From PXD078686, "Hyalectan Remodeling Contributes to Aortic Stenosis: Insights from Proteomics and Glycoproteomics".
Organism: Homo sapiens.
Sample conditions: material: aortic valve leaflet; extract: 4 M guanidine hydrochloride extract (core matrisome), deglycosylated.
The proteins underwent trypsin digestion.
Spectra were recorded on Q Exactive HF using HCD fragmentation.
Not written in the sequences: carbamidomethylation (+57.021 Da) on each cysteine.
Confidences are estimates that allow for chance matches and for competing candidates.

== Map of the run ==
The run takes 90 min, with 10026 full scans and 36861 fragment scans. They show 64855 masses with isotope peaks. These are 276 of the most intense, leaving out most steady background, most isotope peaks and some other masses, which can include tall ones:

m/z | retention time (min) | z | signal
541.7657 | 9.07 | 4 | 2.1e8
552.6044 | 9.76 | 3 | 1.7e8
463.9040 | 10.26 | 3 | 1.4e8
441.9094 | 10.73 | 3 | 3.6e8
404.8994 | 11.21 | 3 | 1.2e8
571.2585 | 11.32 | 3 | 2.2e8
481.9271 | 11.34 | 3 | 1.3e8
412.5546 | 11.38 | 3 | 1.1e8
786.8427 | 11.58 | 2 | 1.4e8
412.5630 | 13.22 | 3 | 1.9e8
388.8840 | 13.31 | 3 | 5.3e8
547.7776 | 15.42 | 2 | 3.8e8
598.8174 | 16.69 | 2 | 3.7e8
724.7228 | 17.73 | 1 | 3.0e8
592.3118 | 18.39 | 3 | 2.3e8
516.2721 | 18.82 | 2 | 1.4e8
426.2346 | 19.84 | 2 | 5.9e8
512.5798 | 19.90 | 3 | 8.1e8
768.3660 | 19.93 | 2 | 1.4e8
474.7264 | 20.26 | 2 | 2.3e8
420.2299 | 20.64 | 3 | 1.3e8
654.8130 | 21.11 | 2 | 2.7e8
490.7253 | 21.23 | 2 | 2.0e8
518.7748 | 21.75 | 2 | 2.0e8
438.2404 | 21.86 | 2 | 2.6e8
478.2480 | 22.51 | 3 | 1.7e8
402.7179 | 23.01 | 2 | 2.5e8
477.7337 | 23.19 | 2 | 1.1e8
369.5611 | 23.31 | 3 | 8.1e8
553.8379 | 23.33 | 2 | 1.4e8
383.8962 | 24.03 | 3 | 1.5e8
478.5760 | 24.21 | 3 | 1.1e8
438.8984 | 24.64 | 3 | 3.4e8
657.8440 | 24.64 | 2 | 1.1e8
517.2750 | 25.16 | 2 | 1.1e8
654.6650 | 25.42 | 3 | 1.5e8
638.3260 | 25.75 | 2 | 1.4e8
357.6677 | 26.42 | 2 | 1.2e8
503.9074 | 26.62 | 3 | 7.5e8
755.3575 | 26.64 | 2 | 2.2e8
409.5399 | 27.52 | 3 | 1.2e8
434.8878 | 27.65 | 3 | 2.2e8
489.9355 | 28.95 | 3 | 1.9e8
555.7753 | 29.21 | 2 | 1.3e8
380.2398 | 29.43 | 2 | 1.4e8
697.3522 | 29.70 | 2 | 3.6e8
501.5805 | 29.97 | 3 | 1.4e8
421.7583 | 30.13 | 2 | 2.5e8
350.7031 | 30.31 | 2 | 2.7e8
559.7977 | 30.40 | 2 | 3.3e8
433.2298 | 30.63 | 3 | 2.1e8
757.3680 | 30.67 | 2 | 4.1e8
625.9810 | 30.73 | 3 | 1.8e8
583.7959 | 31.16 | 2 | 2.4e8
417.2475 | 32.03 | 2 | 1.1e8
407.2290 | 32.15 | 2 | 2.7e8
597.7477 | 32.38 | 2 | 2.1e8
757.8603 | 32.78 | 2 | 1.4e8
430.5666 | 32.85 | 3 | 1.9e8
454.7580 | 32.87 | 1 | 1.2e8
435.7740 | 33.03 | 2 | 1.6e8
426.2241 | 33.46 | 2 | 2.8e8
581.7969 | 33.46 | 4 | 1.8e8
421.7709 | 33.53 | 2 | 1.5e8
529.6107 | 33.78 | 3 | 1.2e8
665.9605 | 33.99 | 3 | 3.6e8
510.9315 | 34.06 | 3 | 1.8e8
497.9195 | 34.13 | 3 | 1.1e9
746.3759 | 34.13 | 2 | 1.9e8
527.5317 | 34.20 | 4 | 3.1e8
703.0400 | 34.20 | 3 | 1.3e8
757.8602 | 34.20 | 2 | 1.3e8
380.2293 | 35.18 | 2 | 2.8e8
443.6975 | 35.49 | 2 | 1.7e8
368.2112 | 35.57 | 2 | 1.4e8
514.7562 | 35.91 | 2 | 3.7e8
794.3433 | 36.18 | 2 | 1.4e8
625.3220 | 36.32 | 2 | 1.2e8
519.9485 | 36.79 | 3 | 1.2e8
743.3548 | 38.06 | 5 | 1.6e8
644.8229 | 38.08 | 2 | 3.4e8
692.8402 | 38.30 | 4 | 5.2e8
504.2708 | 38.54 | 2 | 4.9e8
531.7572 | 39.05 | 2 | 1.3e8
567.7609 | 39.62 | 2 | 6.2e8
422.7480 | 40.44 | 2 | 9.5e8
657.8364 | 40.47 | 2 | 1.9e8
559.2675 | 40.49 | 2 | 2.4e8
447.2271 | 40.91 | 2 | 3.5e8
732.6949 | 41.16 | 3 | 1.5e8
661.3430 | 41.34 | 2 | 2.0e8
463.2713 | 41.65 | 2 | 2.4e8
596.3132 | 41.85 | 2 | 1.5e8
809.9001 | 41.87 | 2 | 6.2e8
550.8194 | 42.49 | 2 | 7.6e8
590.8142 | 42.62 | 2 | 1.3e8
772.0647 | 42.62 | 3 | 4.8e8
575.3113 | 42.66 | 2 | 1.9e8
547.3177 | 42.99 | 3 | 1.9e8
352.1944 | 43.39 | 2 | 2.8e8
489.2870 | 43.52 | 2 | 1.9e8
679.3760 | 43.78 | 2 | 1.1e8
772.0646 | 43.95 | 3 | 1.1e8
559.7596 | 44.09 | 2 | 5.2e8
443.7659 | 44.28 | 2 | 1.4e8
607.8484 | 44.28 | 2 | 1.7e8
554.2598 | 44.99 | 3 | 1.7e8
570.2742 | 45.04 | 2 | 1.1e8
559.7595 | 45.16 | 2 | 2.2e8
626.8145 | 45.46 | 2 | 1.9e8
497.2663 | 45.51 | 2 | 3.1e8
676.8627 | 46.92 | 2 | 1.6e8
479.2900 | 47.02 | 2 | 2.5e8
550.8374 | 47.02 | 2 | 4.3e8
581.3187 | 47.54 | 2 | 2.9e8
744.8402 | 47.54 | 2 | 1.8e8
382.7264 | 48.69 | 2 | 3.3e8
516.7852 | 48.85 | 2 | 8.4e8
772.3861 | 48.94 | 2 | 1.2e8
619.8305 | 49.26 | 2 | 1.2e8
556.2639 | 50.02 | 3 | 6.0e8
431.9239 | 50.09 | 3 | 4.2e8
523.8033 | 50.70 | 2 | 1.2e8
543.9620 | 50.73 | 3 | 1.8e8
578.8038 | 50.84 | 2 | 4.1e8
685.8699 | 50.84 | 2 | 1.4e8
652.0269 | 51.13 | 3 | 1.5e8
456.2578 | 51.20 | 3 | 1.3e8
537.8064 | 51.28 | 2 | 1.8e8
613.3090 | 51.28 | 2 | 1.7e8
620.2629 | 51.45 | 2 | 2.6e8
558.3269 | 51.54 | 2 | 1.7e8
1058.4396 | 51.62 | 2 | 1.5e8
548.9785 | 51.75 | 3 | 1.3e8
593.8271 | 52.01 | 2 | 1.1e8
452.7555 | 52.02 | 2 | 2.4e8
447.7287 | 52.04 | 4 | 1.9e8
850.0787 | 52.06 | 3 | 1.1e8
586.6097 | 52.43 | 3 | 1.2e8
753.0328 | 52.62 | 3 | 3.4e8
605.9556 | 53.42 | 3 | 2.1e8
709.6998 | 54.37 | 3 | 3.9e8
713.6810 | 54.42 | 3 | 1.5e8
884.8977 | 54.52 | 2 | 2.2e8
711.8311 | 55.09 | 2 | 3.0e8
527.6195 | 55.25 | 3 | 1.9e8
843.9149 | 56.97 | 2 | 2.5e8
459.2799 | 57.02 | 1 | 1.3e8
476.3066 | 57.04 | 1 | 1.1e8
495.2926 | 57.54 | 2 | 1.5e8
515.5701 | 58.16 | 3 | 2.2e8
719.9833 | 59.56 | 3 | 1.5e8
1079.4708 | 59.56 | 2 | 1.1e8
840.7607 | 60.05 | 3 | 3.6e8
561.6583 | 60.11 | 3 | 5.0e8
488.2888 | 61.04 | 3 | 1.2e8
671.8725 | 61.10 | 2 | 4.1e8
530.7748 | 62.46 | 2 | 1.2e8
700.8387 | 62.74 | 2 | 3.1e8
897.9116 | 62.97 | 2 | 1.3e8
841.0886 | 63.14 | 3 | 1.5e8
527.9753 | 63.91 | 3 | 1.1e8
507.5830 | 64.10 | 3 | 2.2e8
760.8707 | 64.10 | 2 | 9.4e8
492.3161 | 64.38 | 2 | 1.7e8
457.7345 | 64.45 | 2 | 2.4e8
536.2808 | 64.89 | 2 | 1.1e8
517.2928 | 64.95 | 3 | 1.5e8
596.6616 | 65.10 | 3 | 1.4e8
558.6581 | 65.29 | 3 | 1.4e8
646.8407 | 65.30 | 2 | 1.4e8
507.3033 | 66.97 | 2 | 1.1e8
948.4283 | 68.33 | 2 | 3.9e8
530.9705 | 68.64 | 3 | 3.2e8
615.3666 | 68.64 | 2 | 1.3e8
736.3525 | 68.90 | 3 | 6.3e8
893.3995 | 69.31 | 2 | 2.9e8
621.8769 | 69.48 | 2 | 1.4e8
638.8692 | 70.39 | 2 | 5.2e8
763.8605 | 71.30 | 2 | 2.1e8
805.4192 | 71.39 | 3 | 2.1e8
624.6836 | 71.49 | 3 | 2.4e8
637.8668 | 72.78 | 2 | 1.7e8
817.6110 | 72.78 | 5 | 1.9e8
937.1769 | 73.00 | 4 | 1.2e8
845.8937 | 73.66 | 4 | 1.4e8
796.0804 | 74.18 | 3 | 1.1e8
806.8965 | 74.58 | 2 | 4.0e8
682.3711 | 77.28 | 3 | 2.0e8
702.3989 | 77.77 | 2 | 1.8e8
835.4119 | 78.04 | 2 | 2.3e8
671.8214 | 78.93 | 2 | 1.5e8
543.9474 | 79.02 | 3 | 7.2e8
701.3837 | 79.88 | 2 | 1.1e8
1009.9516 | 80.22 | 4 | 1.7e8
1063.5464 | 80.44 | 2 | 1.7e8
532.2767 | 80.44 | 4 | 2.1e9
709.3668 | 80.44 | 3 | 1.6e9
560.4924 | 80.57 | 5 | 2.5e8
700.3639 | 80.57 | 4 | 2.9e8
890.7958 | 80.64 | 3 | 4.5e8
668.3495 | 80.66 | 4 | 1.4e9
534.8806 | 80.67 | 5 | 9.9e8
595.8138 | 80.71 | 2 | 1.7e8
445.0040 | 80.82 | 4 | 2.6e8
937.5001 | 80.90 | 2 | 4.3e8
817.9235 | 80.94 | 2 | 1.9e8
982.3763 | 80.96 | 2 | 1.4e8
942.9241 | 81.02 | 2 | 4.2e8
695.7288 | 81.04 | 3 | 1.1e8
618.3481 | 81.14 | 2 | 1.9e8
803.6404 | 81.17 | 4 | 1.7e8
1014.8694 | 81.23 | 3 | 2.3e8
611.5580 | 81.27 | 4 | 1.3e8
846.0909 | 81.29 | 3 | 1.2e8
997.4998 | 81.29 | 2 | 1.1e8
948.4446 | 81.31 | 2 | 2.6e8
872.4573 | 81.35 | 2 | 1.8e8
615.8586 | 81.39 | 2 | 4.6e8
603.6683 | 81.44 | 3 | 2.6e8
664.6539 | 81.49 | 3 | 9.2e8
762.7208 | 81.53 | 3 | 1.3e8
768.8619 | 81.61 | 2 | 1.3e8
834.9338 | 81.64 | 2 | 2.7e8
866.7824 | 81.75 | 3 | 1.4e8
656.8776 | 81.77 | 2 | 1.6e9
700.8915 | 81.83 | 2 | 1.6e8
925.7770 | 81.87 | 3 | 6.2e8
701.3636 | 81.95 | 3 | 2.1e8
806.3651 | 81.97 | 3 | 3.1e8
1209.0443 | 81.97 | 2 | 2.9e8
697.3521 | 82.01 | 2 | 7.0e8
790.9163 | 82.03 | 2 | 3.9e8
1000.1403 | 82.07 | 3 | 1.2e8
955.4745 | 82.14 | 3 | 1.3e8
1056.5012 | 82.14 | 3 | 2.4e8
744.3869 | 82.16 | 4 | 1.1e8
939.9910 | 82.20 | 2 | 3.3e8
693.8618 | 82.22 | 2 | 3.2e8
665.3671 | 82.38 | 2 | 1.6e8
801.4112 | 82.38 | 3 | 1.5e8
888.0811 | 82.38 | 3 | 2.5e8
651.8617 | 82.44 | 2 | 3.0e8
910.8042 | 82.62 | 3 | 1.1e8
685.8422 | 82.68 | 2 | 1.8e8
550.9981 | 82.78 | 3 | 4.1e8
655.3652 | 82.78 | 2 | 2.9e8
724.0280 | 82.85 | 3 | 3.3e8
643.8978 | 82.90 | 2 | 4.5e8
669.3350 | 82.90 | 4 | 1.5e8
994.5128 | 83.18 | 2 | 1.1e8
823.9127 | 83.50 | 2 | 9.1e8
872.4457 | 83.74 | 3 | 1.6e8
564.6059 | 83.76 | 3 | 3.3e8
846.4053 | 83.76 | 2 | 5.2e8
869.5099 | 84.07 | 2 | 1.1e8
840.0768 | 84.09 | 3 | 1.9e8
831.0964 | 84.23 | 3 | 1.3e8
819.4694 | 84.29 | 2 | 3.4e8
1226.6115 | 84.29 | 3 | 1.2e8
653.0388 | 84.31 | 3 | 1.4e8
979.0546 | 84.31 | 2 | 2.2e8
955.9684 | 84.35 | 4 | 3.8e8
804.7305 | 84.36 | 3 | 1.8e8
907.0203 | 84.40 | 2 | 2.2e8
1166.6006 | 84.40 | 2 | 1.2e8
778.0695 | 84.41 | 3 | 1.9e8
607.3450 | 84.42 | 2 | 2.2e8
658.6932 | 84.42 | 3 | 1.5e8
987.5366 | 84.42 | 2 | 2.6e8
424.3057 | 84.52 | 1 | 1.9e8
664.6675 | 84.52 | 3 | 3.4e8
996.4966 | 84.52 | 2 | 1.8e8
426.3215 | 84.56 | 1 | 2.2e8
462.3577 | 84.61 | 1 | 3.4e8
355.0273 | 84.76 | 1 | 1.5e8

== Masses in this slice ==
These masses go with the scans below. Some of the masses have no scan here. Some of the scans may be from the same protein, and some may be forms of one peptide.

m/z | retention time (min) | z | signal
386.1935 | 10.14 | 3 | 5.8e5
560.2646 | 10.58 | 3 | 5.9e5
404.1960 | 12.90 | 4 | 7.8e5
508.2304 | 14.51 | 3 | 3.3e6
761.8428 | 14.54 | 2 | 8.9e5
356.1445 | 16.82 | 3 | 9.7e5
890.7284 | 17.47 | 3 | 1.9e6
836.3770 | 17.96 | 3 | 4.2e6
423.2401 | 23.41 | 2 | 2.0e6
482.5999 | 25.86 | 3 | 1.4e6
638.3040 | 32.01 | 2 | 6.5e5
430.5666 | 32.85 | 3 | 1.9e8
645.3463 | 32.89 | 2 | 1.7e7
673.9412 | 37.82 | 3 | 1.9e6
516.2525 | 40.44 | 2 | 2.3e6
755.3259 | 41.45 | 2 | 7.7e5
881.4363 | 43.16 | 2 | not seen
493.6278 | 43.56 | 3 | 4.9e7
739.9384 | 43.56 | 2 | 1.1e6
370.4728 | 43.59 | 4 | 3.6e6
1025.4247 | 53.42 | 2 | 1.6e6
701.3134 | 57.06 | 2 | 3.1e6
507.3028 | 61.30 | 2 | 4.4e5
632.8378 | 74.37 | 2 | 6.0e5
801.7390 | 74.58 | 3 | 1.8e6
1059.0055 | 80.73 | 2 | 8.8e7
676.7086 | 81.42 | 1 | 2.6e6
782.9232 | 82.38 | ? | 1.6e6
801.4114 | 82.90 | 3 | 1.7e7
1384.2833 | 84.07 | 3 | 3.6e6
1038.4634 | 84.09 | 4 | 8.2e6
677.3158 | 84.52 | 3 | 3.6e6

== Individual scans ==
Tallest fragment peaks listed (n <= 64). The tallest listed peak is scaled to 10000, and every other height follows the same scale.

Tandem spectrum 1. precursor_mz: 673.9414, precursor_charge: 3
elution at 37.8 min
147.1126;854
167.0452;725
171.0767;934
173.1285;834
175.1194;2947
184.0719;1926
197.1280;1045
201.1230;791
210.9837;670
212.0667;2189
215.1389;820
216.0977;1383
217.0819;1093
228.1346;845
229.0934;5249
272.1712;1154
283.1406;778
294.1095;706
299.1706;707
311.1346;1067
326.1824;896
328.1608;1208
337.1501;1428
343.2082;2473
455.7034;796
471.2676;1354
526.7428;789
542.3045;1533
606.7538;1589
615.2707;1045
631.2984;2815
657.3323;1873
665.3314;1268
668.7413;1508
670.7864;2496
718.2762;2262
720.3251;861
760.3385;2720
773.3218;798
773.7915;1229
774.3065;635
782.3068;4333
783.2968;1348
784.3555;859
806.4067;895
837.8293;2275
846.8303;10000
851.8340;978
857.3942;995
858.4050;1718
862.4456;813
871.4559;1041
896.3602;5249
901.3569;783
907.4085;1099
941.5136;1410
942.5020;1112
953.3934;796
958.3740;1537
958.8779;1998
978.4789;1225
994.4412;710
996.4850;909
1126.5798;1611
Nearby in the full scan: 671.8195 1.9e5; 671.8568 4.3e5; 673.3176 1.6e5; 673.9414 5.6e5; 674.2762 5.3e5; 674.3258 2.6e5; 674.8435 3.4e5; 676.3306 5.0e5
Matched peaks: none
Peptide call: no peptide assigned

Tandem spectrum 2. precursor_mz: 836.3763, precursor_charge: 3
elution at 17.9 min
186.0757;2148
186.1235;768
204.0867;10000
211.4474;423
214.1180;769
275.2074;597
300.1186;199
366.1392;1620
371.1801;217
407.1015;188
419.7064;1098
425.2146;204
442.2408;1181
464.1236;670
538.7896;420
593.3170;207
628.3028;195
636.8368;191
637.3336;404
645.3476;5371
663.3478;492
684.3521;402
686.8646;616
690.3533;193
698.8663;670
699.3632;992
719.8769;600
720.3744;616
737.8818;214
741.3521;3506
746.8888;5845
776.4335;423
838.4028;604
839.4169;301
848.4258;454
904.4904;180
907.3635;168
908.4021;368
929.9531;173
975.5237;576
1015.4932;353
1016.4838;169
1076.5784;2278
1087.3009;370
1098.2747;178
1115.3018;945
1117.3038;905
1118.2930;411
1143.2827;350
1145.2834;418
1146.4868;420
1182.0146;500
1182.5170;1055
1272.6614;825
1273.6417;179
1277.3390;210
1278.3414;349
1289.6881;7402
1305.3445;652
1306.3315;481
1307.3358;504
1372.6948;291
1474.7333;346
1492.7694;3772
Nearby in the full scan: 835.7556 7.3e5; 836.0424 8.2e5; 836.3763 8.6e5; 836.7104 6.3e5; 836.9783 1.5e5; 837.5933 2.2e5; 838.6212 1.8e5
Matched peaks:
186.08  ox HexNAc-H2O
186.12  a2
204.09  ox HexNAc
214.12  b2
275.21  y2
366.14  ox HexHexNAc
538.79  y9++
663.35  y5
746.89  Y1++
776.43  y6
848.43  Y2++
904.49  y7
975.52  y8
1015.49  b9
1076.58  y9
1289.69  Y0
1492.77  Y1
Peptide call: N(+1216.42)VTAQICIDKK selected as M+1
Estimated probability: 90%

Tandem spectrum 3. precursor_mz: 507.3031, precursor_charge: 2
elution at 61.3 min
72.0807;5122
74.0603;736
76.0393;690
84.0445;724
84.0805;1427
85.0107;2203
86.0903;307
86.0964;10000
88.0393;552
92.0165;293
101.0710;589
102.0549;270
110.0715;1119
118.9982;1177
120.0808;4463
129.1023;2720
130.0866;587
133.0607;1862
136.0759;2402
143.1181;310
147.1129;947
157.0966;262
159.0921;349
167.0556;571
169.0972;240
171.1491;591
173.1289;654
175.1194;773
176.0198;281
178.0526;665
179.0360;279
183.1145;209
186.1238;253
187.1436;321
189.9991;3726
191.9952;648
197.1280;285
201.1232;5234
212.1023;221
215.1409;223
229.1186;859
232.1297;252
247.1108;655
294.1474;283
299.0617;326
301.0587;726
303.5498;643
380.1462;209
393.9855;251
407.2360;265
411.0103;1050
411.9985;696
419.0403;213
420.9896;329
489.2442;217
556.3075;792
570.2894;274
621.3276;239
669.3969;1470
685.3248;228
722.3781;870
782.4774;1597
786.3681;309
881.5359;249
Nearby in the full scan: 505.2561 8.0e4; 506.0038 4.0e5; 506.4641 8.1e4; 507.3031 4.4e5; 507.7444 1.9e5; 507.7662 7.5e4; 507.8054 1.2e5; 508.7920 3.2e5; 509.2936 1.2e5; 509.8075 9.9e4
Matched peaks:
72.08  imm. V
76.04  y1
84.04  imm. E-H2O
84.08  imm. K-NH3
86.10  imm. L/I
101.07  imm. Q
102.05  imm. E
133.06  y2
169.10  b2-NH3
186.12  b2
232.13  y3
556.31  b5
669.40  b6
782.48  b7
Peptide call: KGLEQLLVGG
Estimated probability: 85%
Could also be: other, 15%

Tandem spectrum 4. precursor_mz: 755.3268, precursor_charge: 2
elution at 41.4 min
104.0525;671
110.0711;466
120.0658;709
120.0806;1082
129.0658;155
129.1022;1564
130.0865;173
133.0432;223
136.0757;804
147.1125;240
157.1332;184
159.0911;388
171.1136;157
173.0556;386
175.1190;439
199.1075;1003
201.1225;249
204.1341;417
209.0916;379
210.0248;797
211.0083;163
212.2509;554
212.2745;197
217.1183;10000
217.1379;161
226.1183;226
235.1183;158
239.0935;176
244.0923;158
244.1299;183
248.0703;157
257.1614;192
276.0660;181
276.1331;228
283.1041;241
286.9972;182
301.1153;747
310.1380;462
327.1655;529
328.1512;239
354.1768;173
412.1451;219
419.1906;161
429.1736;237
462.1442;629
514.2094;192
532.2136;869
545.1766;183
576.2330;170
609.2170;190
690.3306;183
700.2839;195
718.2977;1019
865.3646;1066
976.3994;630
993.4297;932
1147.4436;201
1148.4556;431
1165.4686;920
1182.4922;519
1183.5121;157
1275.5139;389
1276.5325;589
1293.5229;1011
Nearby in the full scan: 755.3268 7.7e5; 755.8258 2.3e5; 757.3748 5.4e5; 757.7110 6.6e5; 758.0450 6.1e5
Matched peaks:
120.07  y1
120.08  imm. F
133.04  imm. C(cam)
159.09  imm. W
173.06  internal GD
199.11  y2-H2O
217.12  y2
226.12  internal QP
244.09  internal DQ
248.07  internal CD-CO
257.16  b2
276.07  internal CD
276.13  internal FQ
301.12  internal QGD
327.17  y3-H2O
328.15  y3-NH3
429.17  internal QGDQ
462.14  internal CDW
514.21  b4-H2O
532.21  b4
609.22  internal CDWF
700.28  b5-H2O
718.30  b5
865.36  b6
976.40  b7-NH3
993.43  b7
1148.46  b9-NH3
1165.47  b9
1275.51  b10-H2O
1293.52  b10
Peptide call: KQCDWFQGDQPT
Estimated probability: 99%

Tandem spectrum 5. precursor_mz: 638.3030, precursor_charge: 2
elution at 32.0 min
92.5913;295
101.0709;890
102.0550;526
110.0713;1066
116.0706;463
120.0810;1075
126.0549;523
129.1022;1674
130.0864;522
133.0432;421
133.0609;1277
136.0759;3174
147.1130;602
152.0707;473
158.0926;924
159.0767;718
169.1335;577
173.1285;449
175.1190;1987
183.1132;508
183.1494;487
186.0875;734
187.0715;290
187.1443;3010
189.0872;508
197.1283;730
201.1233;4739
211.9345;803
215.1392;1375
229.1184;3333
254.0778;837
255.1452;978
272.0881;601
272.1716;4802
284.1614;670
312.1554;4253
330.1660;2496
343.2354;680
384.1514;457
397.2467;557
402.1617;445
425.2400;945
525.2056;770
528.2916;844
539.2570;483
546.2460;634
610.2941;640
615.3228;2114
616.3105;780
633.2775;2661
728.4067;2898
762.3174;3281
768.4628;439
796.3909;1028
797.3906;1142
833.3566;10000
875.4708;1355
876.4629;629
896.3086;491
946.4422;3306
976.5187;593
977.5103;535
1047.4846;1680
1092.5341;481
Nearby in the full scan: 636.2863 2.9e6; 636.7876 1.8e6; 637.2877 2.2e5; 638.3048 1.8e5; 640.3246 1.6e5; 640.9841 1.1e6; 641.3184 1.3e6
Matched peaks:
102.06  imm. E
133.04  imm. C(cam)
158.09  y1-NH3
175.12  y1
187.14  internal LT-CO
197.13  internal LT-H2O
201.12  a2
215.14  internal LT
229.12  b2
255.15  y2-NH3
272.17  y2
312.16  b3-H2O
330.17  b3
402.16  internal AESN
425.24  b4-H2O
546.25  y4
633.28  y5
762.32  y6
833.36  y7
946.44  y8
1047.48  y9
Peptide call: DLTIAESNCPR
Estimated probability: 99%

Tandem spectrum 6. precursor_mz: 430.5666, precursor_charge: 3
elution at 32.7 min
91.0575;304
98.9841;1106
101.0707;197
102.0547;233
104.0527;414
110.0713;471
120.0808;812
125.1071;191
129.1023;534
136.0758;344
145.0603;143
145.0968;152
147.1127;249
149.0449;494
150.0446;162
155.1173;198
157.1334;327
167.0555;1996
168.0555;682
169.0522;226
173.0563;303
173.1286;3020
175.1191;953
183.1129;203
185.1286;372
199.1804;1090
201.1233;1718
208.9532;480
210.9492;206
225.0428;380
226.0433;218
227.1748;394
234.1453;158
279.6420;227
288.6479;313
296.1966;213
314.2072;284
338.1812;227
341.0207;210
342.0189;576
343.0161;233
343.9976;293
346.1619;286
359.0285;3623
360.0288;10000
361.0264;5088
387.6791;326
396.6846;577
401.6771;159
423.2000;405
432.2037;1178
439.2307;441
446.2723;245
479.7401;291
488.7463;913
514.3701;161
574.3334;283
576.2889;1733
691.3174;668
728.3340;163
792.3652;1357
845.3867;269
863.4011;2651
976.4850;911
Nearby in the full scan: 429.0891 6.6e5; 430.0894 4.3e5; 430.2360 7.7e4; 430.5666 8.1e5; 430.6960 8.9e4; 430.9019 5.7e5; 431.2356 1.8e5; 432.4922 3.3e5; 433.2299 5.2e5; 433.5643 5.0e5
Matched peaks:
110.07  imm. H
136.08  imm. Y
173.13  a2
175.12  y1
183.11  b2-H2O
201.12  b2
279.64  y4-H2O++
288.65  y4++
296.20  b3-H2O
314.21  b3
338.18  y2
346.16  y5++
387.68  y6-H2O++
396.68  y6++
423.20  y7-H2O++
432.20  y7++
439.23  y3
479.74  y8-H2O++
488.75  y8++
576.29  y4
691.32  y5
792.37  y6
845.39  y7-H2O
863.40  y7
976.49  y8
Peptide call: LSIIATDHTYR
Estimated probability: 99%

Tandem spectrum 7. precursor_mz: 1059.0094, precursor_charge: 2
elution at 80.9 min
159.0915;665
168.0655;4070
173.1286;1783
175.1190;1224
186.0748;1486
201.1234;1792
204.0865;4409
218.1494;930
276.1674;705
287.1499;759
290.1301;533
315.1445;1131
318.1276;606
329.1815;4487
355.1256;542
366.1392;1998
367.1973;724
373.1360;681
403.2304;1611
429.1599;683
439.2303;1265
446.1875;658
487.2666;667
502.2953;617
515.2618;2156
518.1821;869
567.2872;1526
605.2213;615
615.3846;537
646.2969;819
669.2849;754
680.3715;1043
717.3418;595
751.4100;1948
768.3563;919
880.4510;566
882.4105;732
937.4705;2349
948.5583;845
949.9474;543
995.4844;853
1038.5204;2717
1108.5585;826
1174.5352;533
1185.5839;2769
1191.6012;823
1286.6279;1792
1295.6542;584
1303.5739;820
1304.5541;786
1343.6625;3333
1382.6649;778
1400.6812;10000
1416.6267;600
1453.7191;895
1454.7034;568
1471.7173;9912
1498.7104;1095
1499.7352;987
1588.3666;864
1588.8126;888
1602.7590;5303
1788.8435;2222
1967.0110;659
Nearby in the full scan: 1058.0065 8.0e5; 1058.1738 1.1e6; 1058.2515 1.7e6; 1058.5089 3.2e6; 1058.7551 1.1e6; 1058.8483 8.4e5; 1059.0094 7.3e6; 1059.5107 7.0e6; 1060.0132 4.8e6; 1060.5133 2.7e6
Matched peaks:
159.09  imm. W
173.13  a2
175.12  y1
201.12  b2
276.17  y2
287.15  internal QW-CO
290.13  internal WM-CO
315.14  internal QW
318.13  internal WM
329.18  b3
439.23  y3
446.19  internal QWM
487.27  a4
515.26  b4
567.29  y4
646.30  b5
680.37  y5
717.34  b6
751.41  y6
880.45  y7
937.47  y8
949.95  y17-H2O++
1038.52  y9
1185.58  y10
1286.63  y11
1343.66  y12
1382.66  y13-H2O
1400.68  y13
1453.72  y14-H2O
1454.70  y14-NH3
1471.72  y14
1602.76  y15
1788.84  y16
Peptide call: SLQWMAGGTFTGEALQYTR
Estimated probability: 99%

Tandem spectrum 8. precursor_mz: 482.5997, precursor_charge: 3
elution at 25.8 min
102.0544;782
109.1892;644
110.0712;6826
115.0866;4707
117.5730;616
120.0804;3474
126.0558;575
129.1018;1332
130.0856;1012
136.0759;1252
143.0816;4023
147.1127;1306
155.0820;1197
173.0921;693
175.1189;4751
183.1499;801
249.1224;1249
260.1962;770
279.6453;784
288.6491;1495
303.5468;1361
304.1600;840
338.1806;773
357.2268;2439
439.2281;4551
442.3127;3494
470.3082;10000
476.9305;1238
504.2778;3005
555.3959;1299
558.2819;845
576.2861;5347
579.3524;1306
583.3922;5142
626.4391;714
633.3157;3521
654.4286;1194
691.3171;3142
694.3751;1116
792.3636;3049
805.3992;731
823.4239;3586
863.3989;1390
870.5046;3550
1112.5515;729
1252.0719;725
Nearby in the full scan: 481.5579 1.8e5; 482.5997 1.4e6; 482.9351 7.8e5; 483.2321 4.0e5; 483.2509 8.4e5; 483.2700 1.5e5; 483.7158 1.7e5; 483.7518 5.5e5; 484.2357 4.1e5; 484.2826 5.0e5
Against scan 6, this peptide measures about 156.10 Da heavier. The peaks in common include scan 6's y1, y2, y3, y4, y4++, y5, y6 and y7. Moved by the same mass: that scan's b2 to 357.23 (b3 here), b3 to 470.31 (b4 here).
Matched peaks:
110.07  imm. H
136.08  imm. Y
155.08  internal AT-H2O
173.09  internal AT
175.12  y1
279.65  y4-H2O++
288.65  y4++
338.18  y2
357.23  b3
439.23  y3
442.31  a4
470.31  b4
476.93  p-NH3+++
504.28  b9++
555.40  a5
558.28  y4-H2O
576.29  y4
583.39  b5
654.43  b6
691.32  y5
792.36  y6
863.40  y7
870.50  b8
Peptide call: RLSIIATDHTYR
Estimated probability: 99%

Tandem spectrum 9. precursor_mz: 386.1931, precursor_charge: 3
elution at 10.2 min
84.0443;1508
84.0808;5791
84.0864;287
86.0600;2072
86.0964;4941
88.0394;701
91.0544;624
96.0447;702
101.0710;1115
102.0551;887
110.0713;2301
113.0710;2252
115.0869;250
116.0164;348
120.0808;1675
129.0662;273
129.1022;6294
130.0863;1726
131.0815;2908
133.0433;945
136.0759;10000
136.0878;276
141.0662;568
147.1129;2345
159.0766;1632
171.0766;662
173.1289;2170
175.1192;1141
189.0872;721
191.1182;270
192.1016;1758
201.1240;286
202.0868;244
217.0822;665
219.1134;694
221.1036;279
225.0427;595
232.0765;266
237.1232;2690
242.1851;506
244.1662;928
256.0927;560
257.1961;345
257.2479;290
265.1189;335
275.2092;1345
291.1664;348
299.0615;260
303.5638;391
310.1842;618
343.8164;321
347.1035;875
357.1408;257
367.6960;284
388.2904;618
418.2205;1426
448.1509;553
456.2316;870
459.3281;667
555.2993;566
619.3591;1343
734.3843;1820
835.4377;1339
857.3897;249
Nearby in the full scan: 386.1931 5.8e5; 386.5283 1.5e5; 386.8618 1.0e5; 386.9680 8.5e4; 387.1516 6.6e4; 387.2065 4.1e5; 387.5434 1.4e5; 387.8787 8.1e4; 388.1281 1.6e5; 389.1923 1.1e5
Matched peaks:
84.08  imm. K-NH3
86.10  imm. L/I
88.04  imm. D
129.10  y1-H2O
130.09  y1-NH3
131.08  a2
133.04  imm. C(cam)
136.08  imm. Y
141.07  b2-H2O
147.11  y1
159.08  b2
189.09  internal TD-CO
217.08  internal TD
232.08  internal CA
237.12  internal TY-CO
242.19  internal IK
257.20  y2-H2O
265.12  internal TY
275.21  y2
310.18  y5++
347.10  internal DCA
367.70  y6++
388.29  y3
418.22  y7++
448.15  internal TDCA
459.33  y4
619.36  y5
734.38  y6
835.44  y7
Peptide call: GTYTDCAIKK
Estimated probability: 99%

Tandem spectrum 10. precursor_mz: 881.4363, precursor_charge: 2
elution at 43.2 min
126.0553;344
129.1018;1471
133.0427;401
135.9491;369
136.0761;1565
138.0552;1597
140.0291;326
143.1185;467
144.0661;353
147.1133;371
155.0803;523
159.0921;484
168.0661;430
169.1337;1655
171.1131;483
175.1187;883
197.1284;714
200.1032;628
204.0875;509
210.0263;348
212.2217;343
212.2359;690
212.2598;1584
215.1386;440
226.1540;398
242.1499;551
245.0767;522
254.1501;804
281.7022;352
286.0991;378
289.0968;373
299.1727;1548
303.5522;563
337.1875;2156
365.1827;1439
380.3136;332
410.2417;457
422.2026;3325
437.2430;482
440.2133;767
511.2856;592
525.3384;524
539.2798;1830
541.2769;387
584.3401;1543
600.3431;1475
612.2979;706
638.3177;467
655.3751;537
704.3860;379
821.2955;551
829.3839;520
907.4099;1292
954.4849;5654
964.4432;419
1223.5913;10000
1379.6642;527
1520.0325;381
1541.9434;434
Matched peaks:
129.10  y1-H2O
143.12  internal IG-CO
147.11  y1
155.08  internal GP
169.13  internal PV-CO
171.11  internal IG
197.13  internal PV
242.15  y2-H2O
254.15  internal GPV
299.17  y3-H2O
365.18  b4-H2O
422.20  b5-H2O
440.21  b5
511.29  a6
539.28  b6
584.34  y6
612.30  y13++
655.38  y7
954.48  y10
1223.59  y13
1379.66  y15
Peptide call: EGPVGVPGDP(+15.99)GEAGPIGP(+15.99)K
Estimated probability: 25%
Could also be: EGPVGVPGDP(+15.99)GEAGP(+15.99)IGPK, 15%; other, 60%

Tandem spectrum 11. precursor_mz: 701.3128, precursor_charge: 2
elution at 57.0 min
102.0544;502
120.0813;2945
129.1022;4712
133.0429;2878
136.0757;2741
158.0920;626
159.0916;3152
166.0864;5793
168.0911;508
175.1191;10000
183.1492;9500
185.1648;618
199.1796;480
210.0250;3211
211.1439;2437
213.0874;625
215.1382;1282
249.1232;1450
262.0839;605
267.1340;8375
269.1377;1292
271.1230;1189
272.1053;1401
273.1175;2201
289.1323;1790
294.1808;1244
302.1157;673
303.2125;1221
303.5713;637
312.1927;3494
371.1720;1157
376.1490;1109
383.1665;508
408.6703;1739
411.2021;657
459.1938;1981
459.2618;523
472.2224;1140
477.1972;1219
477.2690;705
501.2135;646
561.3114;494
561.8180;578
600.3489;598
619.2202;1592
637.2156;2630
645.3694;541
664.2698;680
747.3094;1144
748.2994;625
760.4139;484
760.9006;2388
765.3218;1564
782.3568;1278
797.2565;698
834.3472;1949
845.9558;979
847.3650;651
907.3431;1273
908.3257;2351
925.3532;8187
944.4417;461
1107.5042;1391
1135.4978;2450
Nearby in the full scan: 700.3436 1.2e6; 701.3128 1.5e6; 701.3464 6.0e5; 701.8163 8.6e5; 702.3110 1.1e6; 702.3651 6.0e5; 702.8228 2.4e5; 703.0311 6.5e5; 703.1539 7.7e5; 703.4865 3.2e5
Matched peaks:
120.08  imm. F
133.04  imm. C(cam)
136.08  imm. Y
166.09  y1
249.12  y2-H2O
267.13  y2
271.12  b2-H2O
272.11  b2-NH3
289.13  b2
294.18  internal PIT-H2O
312.19  internal PIT
371.17  internal CPI
376.15  internal PDY
383.17  b6++
459.26  y4-H2O
472.22  internal TCPI
477.20  internal PDYT
477.27  y4
501.21  b4
664.27  b5
747.31  b6-H2O
748.30  b6-NH3
765.32  b6
907.34  b7-H2O
908.33  b7-NH3
925.35  b7
1135.50  b9
Peptide call: KCPDYTCPITF
Estimated probability: 99%

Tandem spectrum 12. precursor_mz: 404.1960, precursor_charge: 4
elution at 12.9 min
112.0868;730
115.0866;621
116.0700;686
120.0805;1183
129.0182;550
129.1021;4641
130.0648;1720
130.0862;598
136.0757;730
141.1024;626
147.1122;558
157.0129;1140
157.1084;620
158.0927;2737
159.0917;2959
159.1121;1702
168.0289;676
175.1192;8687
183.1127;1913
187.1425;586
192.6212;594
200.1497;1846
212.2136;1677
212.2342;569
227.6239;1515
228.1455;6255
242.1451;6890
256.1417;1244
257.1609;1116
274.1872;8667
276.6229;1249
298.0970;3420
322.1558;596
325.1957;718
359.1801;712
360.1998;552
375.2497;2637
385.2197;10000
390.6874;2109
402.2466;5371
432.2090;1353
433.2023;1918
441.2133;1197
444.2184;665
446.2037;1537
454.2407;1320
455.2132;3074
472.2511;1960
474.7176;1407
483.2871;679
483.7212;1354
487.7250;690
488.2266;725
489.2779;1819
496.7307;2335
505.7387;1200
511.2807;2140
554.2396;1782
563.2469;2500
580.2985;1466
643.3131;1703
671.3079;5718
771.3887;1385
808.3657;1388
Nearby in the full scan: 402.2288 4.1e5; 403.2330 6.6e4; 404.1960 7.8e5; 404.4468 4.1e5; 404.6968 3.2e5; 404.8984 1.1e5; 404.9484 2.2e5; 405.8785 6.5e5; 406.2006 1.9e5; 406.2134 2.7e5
Matched peaks:
112.09  imm. R-NH3
157.11  y1-H2O
158.09  a2
159.09  imm. W
175.12  y1
257.16  y2-NH3
274.19  y2
385.22  y3-NH3
390.69  b7++
402.25  y3
446.20  y8++
472.25  y4-NH3
487.73  y9-H2O++
488.23  y9-NH3++
489.28  y4
496.73  y9++
554.24  b10-H2O++
563.25  b10++
Peptide call: NALWHTGDTESQVR
Estimated probability: 98%

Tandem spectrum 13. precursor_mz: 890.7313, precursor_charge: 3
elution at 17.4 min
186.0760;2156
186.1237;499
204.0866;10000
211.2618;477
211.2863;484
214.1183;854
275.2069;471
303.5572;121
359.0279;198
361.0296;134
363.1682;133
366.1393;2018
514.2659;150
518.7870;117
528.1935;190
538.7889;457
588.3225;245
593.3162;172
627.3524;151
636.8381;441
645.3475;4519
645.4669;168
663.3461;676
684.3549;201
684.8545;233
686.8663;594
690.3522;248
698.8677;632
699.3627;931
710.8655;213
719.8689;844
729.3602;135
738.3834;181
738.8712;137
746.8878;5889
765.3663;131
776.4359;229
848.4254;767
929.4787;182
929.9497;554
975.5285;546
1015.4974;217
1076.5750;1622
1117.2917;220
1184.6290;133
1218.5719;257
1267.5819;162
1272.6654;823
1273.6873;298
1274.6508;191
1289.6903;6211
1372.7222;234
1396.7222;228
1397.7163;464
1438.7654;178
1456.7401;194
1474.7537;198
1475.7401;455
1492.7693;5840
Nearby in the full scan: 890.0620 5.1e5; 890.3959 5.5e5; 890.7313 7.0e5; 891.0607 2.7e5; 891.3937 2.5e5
Matched peaks:
186.08  ox HexNAc-H2O
186.12  a2
204.09  ox HexNAc
214.12  b2
275.21  y2
366.14  ox HexHexNAc
514.27  b5
528.19  ox Hex2HexNAc
538.79  y9++
588.32  y10++
627.35  b6
645.35  y5-H2O
663.35  y5
746.89  Y1++
776.44  y6
848.43  Y2++
975.53  y8
1015.50  b9
1076.58  y9
1289.69  Y0
1492.77  Y1
Peptide call: N(+1378.48)VTAQICIDKK selected as M+2
Estimated probability: 90%

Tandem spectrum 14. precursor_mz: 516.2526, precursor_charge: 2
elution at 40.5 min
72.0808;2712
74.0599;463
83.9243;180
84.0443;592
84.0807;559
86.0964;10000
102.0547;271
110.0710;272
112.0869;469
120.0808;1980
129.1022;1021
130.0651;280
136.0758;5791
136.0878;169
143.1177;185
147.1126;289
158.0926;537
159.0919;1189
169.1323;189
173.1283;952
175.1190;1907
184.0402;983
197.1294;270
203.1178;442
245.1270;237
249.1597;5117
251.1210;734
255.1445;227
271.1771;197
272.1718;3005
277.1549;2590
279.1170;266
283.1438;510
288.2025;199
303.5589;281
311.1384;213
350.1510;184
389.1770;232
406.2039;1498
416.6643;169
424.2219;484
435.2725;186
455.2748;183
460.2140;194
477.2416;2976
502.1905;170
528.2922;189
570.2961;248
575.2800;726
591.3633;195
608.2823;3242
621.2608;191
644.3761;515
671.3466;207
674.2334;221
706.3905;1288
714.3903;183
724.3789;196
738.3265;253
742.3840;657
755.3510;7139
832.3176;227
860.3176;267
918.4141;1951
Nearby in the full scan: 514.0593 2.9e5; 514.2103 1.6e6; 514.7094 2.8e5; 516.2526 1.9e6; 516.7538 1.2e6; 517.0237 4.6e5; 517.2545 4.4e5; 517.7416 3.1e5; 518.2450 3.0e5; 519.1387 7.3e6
Matched peaks:
86.10  imm. L/I
112.09  imm. R-NH3
120.08  imm. F
136.08  imm. Y
158.09  y1-NH3
175.12  y1
245.13  y2-NH3
249.16  a2
251.12  internal FM-CO
277.15  b2
279.12  internal FM
283.14  internal YF-CO
311.14  internal YF
350.15  internal FMA
389.18  y4-NH3
406.20  y4
424.22  b3
460.21  y5-NH3
477.24  y5
608.28  y6
738.33  y7-NH3
755.35  y7
918.41  y8
Peptide call: IYFMAGSSR
Estimated probability: 99%

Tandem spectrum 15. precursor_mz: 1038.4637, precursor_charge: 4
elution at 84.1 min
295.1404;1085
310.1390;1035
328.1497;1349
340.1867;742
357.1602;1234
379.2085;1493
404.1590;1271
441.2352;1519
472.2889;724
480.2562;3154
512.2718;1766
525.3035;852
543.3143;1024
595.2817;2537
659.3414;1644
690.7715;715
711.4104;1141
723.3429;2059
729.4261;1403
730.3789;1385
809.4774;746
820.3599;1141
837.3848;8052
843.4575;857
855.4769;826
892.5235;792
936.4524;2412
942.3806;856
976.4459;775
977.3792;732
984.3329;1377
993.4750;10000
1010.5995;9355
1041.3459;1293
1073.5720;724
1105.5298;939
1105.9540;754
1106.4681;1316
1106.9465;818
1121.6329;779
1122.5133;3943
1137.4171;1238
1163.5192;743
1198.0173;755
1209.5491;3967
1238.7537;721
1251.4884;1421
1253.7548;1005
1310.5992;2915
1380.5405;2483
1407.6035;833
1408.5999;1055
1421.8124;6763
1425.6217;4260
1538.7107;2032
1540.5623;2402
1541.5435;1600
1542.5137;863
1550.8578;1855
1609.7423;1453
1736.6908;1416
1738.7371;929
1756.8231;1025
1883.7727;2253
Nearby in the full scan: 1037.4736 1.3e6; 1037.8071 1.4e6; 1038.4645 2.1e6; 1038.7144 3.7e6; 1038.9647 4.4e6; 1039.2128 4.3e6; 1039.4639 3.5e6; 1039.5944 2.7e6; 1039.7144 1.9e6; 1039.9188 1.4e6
Matched peaks:
310.14  internal PTE-H2O
328.15  internal PTE
340.19  internal PLE
357.16  internal CPV
379.21  y3
404.16  b3
441.24  internal PTEL
480.26  y4
512.27  internal PTELA
595.28  y5
659.34  internal PTELAF
690.77  b11++
723.34  y6
820.36  y7-NH3
837.38  y7
936.45  y8
942.38  b15++
976.45  y9-NH3
984.33  b7
993.48  y9
1041.35  b8
1105.95  b18++
1122.51  y10
1198.02  b20++
1209.55  y11
1251.49  b10
1310.60  y12
1380.54  b11
1407.60  y13-H2O
1408.60  y13-NH3
1425.62  y13
1538.71  y14
1540.56  b12
1609.74  y15
1736.69  b14
1756.82  y16
1883.77  b15
Peptide call: DKCPCCYGPLECPVFPTELAFALDTSEGVNQDTFGR
Estimated probability: 99%

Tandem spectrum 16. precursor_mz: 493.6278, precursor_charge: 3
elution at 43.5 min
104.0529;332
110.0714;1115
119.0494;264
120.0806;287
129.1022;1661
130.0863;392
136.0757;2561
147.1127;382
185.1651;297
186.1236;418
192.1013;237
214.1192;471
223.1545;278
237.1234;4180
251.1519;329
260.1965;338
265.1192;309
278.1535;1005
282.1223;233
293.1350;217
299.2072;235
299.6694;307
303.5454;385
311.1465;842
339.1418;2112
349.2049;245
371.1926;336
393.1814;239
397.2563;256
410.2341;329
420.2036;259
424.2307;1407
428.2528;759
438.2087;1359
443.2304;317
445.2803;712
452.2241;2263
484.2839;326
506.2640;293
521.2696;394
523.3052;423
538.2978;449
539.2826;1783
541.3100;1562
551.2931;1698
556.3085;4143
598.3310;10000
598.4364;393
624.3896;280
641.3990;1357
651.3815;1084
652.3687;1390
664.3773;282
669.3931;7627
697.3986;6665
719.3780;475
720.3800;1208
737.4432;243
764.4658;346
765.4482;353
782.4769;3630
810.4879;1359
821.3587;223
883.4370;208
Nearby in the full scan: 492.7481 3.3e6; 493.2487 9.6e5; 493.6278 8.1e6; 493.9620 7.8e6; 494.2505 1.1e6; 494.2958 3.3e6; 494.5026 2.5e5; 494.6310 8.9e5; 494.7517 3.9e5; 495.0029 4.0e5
Against scan 3, this peptide measures about 465.27 Da heavier. Shared peaks include that scan's b2, b5, b6 and b7. Shifted by that mass: scan 3's y1 to 541.31 (y5 here), y2 to 598.33 (y6 here), y3 to 697.40 (y7 here).
Matched peaks:
110.07  imm. H
129.10  y1-H2O
130.09  y1-NH3
147.11  y1
186.12  b2
214.12  internal VGG
223.15  internal HL-CO
251.15  internal HL
260.20  y2
282.12  internal GSH
299.21  b3
299.67  y6++
339.14  internal GGSH
349.20  y7++
371.19  internal LEQ
397.26  y3
428.25  b4
484.28  y4
538.30  b5-H2O
539.28  b5-NH3
541.31  y5
556.31  b5
598.33  y6
641.40  a6
651.38  b6-H2O
652.37  b6-NH3
669.39  b6
697.40  y7
764.47  b7-H2O
765.45  b7-NH3
782.48  b7
810.49  y8
Peptide call: KGLEQLLVGGSHLK
Estimated probability: 99%

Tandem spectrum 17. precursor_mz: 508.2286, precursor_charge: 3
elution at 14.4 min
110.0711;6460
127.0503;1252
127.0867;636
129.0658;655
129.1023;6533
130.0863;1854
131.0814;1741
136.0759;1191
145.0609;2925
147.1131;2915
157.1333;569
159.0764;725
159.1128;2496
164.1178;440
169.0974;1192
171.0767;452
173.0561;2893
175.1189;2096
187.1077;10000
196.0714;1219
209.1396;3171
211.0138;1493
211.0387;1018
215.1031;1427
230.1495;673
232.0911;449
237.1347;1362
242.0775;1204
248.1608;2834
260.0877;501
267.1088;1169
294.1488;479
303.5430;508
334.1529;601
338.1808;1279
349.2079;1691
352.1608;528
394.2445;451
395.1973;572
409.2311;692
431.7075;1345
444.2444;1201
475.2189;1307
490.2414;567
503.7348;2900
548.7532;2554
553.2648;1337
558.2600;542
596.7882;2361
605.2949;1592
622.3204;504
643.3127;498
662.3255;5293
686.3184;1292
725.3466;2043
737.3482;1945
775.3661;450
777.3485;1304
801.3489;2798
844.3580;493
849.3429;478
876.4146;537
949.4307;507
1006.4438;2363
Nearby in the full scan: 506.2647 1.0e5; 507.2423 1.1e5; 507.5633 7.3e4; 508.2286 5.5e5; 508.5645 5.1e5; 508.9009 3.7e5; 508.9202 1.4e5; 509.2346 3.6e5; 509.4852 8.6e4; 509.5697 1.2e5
Matched peaks:
110.07  imm. H
129.10  y1-H2O
130.09  y1-NH3
145.06  a2
147.11  y1
173.06  b2
230.15  y2-H2O
232.09  a3
242.08  b3-H2O
248.16  y2
260.09  b3
349.21  y3
431.71  y7++
475.22  y8++
503.73  y9++
553.26  y10++
596.79  y11++
725.35  y6
949.43  y8
1006.44  y9
Peptide call: DGSASVGSHNFDTTK
Estimated probability: 99%

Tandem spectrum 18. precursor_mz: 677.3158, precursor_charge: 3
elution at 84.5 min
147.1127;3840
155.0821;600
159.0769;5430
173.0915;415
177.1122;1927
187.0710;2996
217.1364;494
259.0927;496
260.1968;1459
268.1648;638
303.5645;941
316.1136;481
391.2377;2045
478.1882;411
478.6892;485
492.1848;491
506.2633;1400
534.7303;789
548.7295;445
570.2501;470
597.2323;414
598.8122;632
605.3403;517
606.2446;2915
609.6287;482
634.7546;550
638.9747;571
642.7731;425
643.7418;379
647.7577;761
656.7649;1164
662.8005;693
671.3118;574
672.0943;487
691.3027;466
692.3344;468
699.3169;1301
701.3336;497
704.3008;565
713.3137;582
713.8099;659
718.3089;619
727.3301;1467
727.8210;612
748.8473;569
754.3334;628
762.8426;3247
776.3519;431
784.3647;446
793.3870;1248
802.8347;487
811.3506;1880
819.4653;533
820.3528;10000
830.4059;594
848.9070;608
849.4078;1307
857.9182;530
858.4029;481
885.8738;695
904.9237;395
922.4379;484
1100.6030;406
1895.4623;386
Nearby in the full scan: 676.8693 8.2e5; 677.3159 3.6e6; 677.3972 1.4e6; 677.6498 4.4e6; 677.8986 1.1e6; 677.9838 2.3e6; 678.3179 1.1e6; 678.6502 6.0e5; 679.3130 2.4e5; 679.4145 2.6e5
Matched peaks:
147.11  y1
159.08  a2
187.07  b2
260.20  y2
316.11  b3
391.24  y3
506.26  y4
638.97  y17+++
671.31  p-H2O+++
692.33  y12-H2O++
701.33  y12++
793.39  y14++
819.47  y7
848.91  y15-H2O++
849.41  y15-NH3++
857.92  y15++
922.44  y16++
Peptide call: DAEEAISQTIDTIVDMIK, carrying a calcium ion in place of two protons (+37.947 Da) at an undetermined site
Estimated probability: 90%

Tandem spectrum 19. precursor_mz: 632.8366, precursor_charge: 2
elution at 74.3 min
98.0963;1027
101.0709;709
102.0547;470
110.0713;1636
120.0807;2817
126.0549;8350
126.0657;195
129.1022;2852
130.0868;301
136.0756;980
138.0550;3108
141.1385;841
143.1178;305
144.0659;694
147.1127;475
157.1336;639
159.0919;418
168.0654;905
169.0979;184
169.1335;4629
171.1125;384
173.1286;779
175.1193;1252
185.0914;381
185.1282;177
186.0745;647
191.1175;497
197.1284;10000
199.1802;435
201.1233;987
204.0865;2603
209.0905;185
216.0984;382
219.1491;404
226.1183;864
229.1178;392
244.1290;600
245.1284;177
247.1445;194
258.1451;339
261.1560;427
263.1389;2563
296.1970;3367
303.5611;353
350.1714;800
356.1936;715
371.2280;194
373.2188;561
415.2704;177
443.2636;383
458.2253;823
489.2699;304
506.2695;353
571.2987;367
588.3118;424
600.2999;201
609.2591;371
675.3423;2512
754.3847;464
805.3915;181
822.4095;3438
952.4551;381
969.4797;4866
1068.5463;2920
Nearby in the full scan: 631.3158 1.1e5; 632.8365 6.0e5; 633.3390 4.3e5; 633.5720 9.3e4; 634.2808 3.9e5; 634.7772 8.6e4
Matched peaks:
98.10  a1
120.08  imm. F
143.12  internal AV-CO
169.13  a2
171.11  internal AV
175.12  y1
197.13  b2
216.10  internal NT
219.15  internal VF-CO
247.14  internal VF
296.20  b3
356.19  y3-NH3
373.22  y3
415.27  a4
443.26  b4
588.31  y5
675.34  y6
805.39  y7-NH3
822.41  y7
952.46  y8-NH3
969.48  y8
1068.55  y9
Peptide call: (+26.02)-VAVFFSNTPTR
Estimated probability: 85%
Could also be: other, 15%

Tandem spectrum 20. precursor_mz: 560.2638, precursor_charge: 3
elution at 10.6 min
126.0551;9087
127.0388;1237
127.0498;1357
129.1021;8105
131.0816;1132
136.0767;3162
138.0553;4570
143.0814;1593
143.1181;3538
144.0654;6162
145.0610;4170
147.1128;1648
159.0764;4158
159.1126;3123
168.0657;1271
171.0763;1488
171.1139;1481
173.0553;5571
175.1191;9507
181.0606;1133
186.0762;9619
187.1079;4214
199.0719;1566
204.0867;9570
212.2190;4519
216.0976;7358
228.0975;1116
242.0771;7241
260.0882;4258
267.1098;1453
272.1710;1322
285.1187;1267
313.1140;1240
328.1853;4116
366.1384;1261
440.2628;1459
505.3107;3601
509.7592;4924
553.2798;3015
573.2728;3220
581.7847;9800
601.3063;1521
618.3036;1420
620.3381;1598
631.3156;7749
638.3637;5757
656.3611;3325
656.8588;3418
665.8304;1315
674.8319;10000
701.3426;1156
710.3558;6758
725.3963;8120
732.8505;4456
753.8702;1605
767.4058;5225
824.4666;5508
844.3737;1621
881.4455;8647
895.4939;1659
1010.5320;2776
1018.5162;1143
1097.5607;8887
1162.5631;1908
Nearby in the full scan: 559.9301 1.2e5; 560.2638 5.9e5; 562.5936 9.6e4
Compared with scan 17, this peptide measures about 156.11 Da heavier. Recurring here: scan 17's b2 and b3. Moved by the same mass, divided by the ion's charge: that scan's y3 to 505.31 (y4 here), y6 to 881.45 (y7 here), y7++ to 509.76 (y8++ here), y8++ to 553.28 (y9++ here), y9 to 1162.56 (y10 here).
Matched peaks:
131.08  internal SA-CO
145.06  a2
159.08  internal SA
159.11  internal SV-CO
173.06  b2
175.12  y1
187.11  internal SV
216.10  internal GSA
242.08  b3-H2O
260.09  b3
313.11  b4-H2O
505.31  y4
509.76  y8++
553.28  y9++
573.27  y10-NH3++
581.78  y10++
620.34  y5
631.32  y11++
665.83  y12-H2O++
674.83  y12++
701.34  y13-H2O++
710.36  y13++
753.87  y14++
767.41  y6
881.45  y7
1018.52  y8
1162.56  y10
Peptide call: DGSASVGSHNFDTTKR
Estimated probability: 99%

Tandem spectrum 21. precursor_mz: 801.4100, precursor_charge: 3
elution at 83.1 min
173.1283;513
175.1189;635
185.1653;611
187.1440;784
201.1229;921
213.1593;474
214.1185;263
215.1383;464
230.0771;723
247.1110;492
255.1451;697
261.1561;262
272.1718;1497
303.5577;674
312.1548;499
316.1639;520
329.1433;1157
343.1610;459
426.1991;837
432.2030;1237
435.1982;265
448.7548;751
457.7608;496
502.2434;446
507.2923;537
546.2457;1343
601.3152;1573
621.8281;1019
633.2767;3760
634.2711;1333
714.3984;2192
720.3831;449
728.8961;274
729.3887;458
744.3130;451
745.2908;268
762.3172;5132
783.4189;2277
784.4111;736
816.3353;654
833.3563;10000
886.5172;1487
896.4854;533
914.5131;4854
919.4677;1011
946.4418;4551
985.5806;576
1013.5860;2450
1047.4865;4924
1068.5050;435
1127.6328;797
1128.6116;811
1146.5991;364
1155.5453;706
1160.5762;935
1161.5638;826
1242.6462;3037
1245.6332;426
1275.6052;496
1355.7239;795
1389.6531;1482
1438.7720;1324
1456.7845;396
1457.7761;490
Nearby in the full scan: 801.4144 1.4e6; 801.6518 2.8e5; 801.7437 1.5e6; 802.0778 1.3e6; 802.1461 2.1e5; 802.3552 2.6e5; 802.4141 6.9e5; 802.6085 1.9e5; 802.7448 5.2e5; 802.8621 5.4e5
Against scan 5, the neutral mass is about 1126.62 Da heavier. Shared peaks include scan 5's y1, y2, y4, y5, y6, y7, y8 and y9. Moved by the same mass: that scan's b2 to 1355.72 (b12 here), b3 to 1456.78 (b13 here).
Matched peaks:
173.13  internal LS-CO
175.12  y1
185.17  internal VL-CO
187.14  internal LT-CO
201.12  internal LS
213.16  internal VL
214.12  internal VN
215.14  internal LT
230.08  internal ND
255.15  y2-NH3
272.17  y2
329.14  internal VND
343.16  internal NDL
432.20  y3
448.75  b8-H2O++
457.76  b8++
502.24  b4
507.29  b9++
546.25  y4
601.32  b5
621.83  b11++
633.28  y5
714.40  b6
720.38  b13-NH3++
728.90  b13++
744.31  y6-H2O
745.29  y6-NH3
762.32  y6
783.42  b7-H2O
784.41  b7-NH3
816.34  y7-NH3
833.36  y7
886.52  a8
914.51  b8
946.44  y8
985.58  a9
1013.59  b9
1047.49  y9
1127.63  b10
1160.58  y10
1242.65  b11
1275.61  y11
1355.72  b12
1389.65  y12
1438.77  b13-H2O
1456.78  b13
1457.78  b13 isotope
Peptide call: MRDVVLSIVNDLTIAESNCPR
Estimated probability: 99%

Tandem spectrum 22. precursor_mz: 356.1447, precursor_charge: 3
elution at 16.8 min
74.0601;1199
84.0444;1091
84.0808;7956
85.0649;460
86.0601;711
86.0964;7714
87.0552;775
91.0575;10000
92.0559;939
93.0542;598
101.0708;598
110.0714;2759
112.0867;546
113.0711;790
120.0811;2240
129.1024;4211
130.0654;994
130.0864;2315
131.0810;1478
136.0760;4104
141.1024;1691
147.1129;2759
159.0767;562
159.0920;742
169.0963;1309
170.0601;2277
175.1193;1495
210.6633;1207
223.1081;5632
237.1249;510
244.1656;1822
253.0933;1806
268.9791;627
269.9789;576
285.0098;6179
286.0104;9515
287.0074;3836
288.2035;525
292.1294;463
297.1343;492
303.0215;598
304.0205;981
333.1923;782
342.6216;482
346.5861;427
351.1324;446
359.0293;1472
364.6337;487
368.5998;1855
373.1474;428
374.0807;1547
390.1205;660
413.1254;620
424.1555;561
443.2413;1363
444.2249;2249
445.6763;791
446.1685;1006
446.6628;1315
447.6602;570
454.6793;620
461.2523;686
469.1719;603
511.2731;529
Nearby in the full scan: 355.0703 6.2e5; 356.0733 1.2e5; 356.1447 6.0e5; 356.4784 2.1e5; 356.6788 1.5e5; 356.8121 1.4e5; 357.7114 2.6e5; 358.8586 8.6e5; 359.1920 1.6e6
Matched peaks: none
Peptide call: no peptide assigned

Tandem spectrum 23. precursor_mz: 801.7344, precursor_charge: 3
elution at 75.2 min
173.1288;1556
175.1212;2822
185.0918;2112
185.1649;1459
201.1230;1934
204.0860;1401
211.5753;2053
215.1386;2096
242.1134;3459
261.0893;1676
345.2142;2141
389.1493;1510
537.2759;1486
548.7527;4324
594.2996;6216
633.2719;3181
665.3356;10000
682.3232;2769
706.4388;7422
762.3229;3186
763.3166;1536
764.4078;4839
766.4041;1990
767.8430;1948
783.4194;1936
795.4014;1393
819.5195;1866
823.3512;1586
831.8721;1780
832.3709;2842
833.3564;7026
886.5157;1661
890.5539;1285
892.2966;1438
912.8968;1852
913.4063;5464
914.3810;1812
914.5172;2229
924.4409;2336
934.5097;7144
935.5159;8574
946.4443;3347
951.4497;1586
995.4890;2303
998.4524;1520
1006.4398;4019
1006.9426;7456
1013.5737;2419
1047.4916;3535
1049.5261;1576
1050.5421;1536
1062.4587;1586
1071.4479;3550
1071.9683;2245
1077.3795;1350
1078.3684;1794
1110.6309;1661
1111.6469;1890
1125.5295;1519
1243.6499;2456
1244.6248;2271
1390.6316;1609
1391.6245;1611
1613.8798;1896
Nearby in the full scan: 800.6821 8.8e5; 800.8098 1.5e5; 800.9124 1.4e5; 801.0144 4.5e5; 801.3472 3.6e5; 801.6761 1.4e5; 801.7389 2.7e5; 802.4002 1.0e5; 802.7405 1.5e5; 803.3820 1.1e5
Relative to scan 21, the neutral mass is about 0.97 Da heavier. The peaks in common include that scan's b8, b9, y1, y5, y6, y7, y8 and y9. Moved by the same mass: that scan's y12 to 1390.63.
Matched peaks:
175.12  y1
633.27  y5
762.32  y6
783.42  b7-H2O
833.36  y7
886.52  a8
914.52  b8
946.44  y8
1013.57  b9
1047.49  y9
1049.53  y19-H2O++
1243.65  b11
1390.63  y12
1391.62  y12 isotope
Peptide call: MRDVVLSIVN(+0.98)DLTIAESNCPR
Estimated probability: 90%

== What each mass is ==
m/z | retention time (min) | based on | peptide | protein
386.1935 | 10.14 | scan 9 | GTYTDCAIKK | COL6A1
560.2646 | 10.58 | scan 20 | DGSASVGSHNFDTTKR | COL6A1
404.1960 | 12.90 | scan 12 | NALWHTGDTESQVR | COMP
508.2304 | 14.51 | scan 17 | DGSASVGSHNFDTTK | COL6A1
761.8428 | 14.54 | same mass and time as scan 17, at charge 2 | DGSASVGSHNFDTTK | COL6A1
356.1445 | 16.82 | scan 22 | unknown | -
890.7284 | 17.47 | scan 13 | N(+1378.48)VTAQICIDKK selected as M+2 | COL6A1
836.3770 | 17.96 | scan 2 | N(+1216.42)VTAQICIDKK selected as M+1 | COL6A1
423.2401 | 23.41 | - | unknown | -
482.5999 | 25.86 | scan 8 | RLSIIATDHTYR | COL6A1
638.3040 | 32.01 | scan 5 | DLTIAESNCPR | COL6A3
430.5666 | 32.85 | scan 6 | LSIIATDHTYR | COL6A1
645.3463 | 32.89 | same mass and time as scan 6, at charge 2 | LSIIATDHTYR | COL6A1
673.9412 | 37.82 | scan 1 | unknown | -
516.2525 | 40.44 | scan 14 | IYFMAGSSR | HSP90B1
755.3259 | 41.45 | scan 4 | KQCDWFQGDQPT | COL6A3
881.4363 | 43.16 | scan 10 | EGPVGVPGDP(+15.99)GEAGPIGP(+15.99)K (only a guess) | COL6A1, if the peptide is right
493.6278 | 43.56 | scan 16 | KGLEQLLVGGSHLK | COL6A1
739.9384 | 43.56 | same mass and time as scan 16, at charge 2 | KGLEQLLVGGSHLK | COL6A1
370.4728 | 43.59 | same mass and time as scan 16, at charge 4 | KGLEQLLVGGSHLK | COL6A1
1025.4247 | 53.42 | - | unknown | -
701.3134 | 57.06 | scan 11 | KCPDYTCPITF | COL6A1
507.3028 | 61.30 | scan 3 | KGLEQLLVGG | COL6A1
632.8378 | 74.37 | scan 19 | (+26.02)-VAVFFSNTPTR | COL6A3
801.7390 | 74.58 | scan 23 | MRDVVLSIVN(+0.98)DLTIAESNCPR | COL6A3
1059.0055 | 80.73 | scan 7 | SLQWMAGGTFTGEALQYTR | COL6A1
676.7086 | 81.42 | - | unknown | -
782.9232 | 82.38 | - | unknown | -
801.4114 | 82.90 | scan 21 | MRDVVLSIVNDLTIAESNCPR | COL6A3
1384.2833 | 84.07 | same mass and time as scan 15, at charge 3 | DKCPCCYGPLECPVFPTELAFALDTSEGVNQDTFGR | COL6A3
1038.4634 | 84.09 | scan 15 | DKCPCCYGPLECPVFPTELAFALDTSEGVNQDTFGR | COL6A3
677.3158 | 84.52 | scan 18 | DAEEAISQTIDTIVDMIK plus a calcium ion in place of two protons (+37.947 Da), site not determined | COL6A1

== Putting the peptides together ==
- Scans 2, 3, 6, 7, 8, 9, 11, 13, 16, 17, 18 and 20: 11 peptides of Collagen alpha-1(VI) chain (COL6A1, P12109). These scans cover residues 126-148, 199-210, 223-240, 693-711, 804-824 and 835-850 of its 1028 residues. Scan 10 may belong here too.
- Scans 4, 5, 15, 19, 21 and 23: 5 peptides of Collagen alpha-3(VI) chain (COL6A3, P12111). These scans cover residues 2385-2441, 2511-2521 and 2834-2845 of its 3177 residues.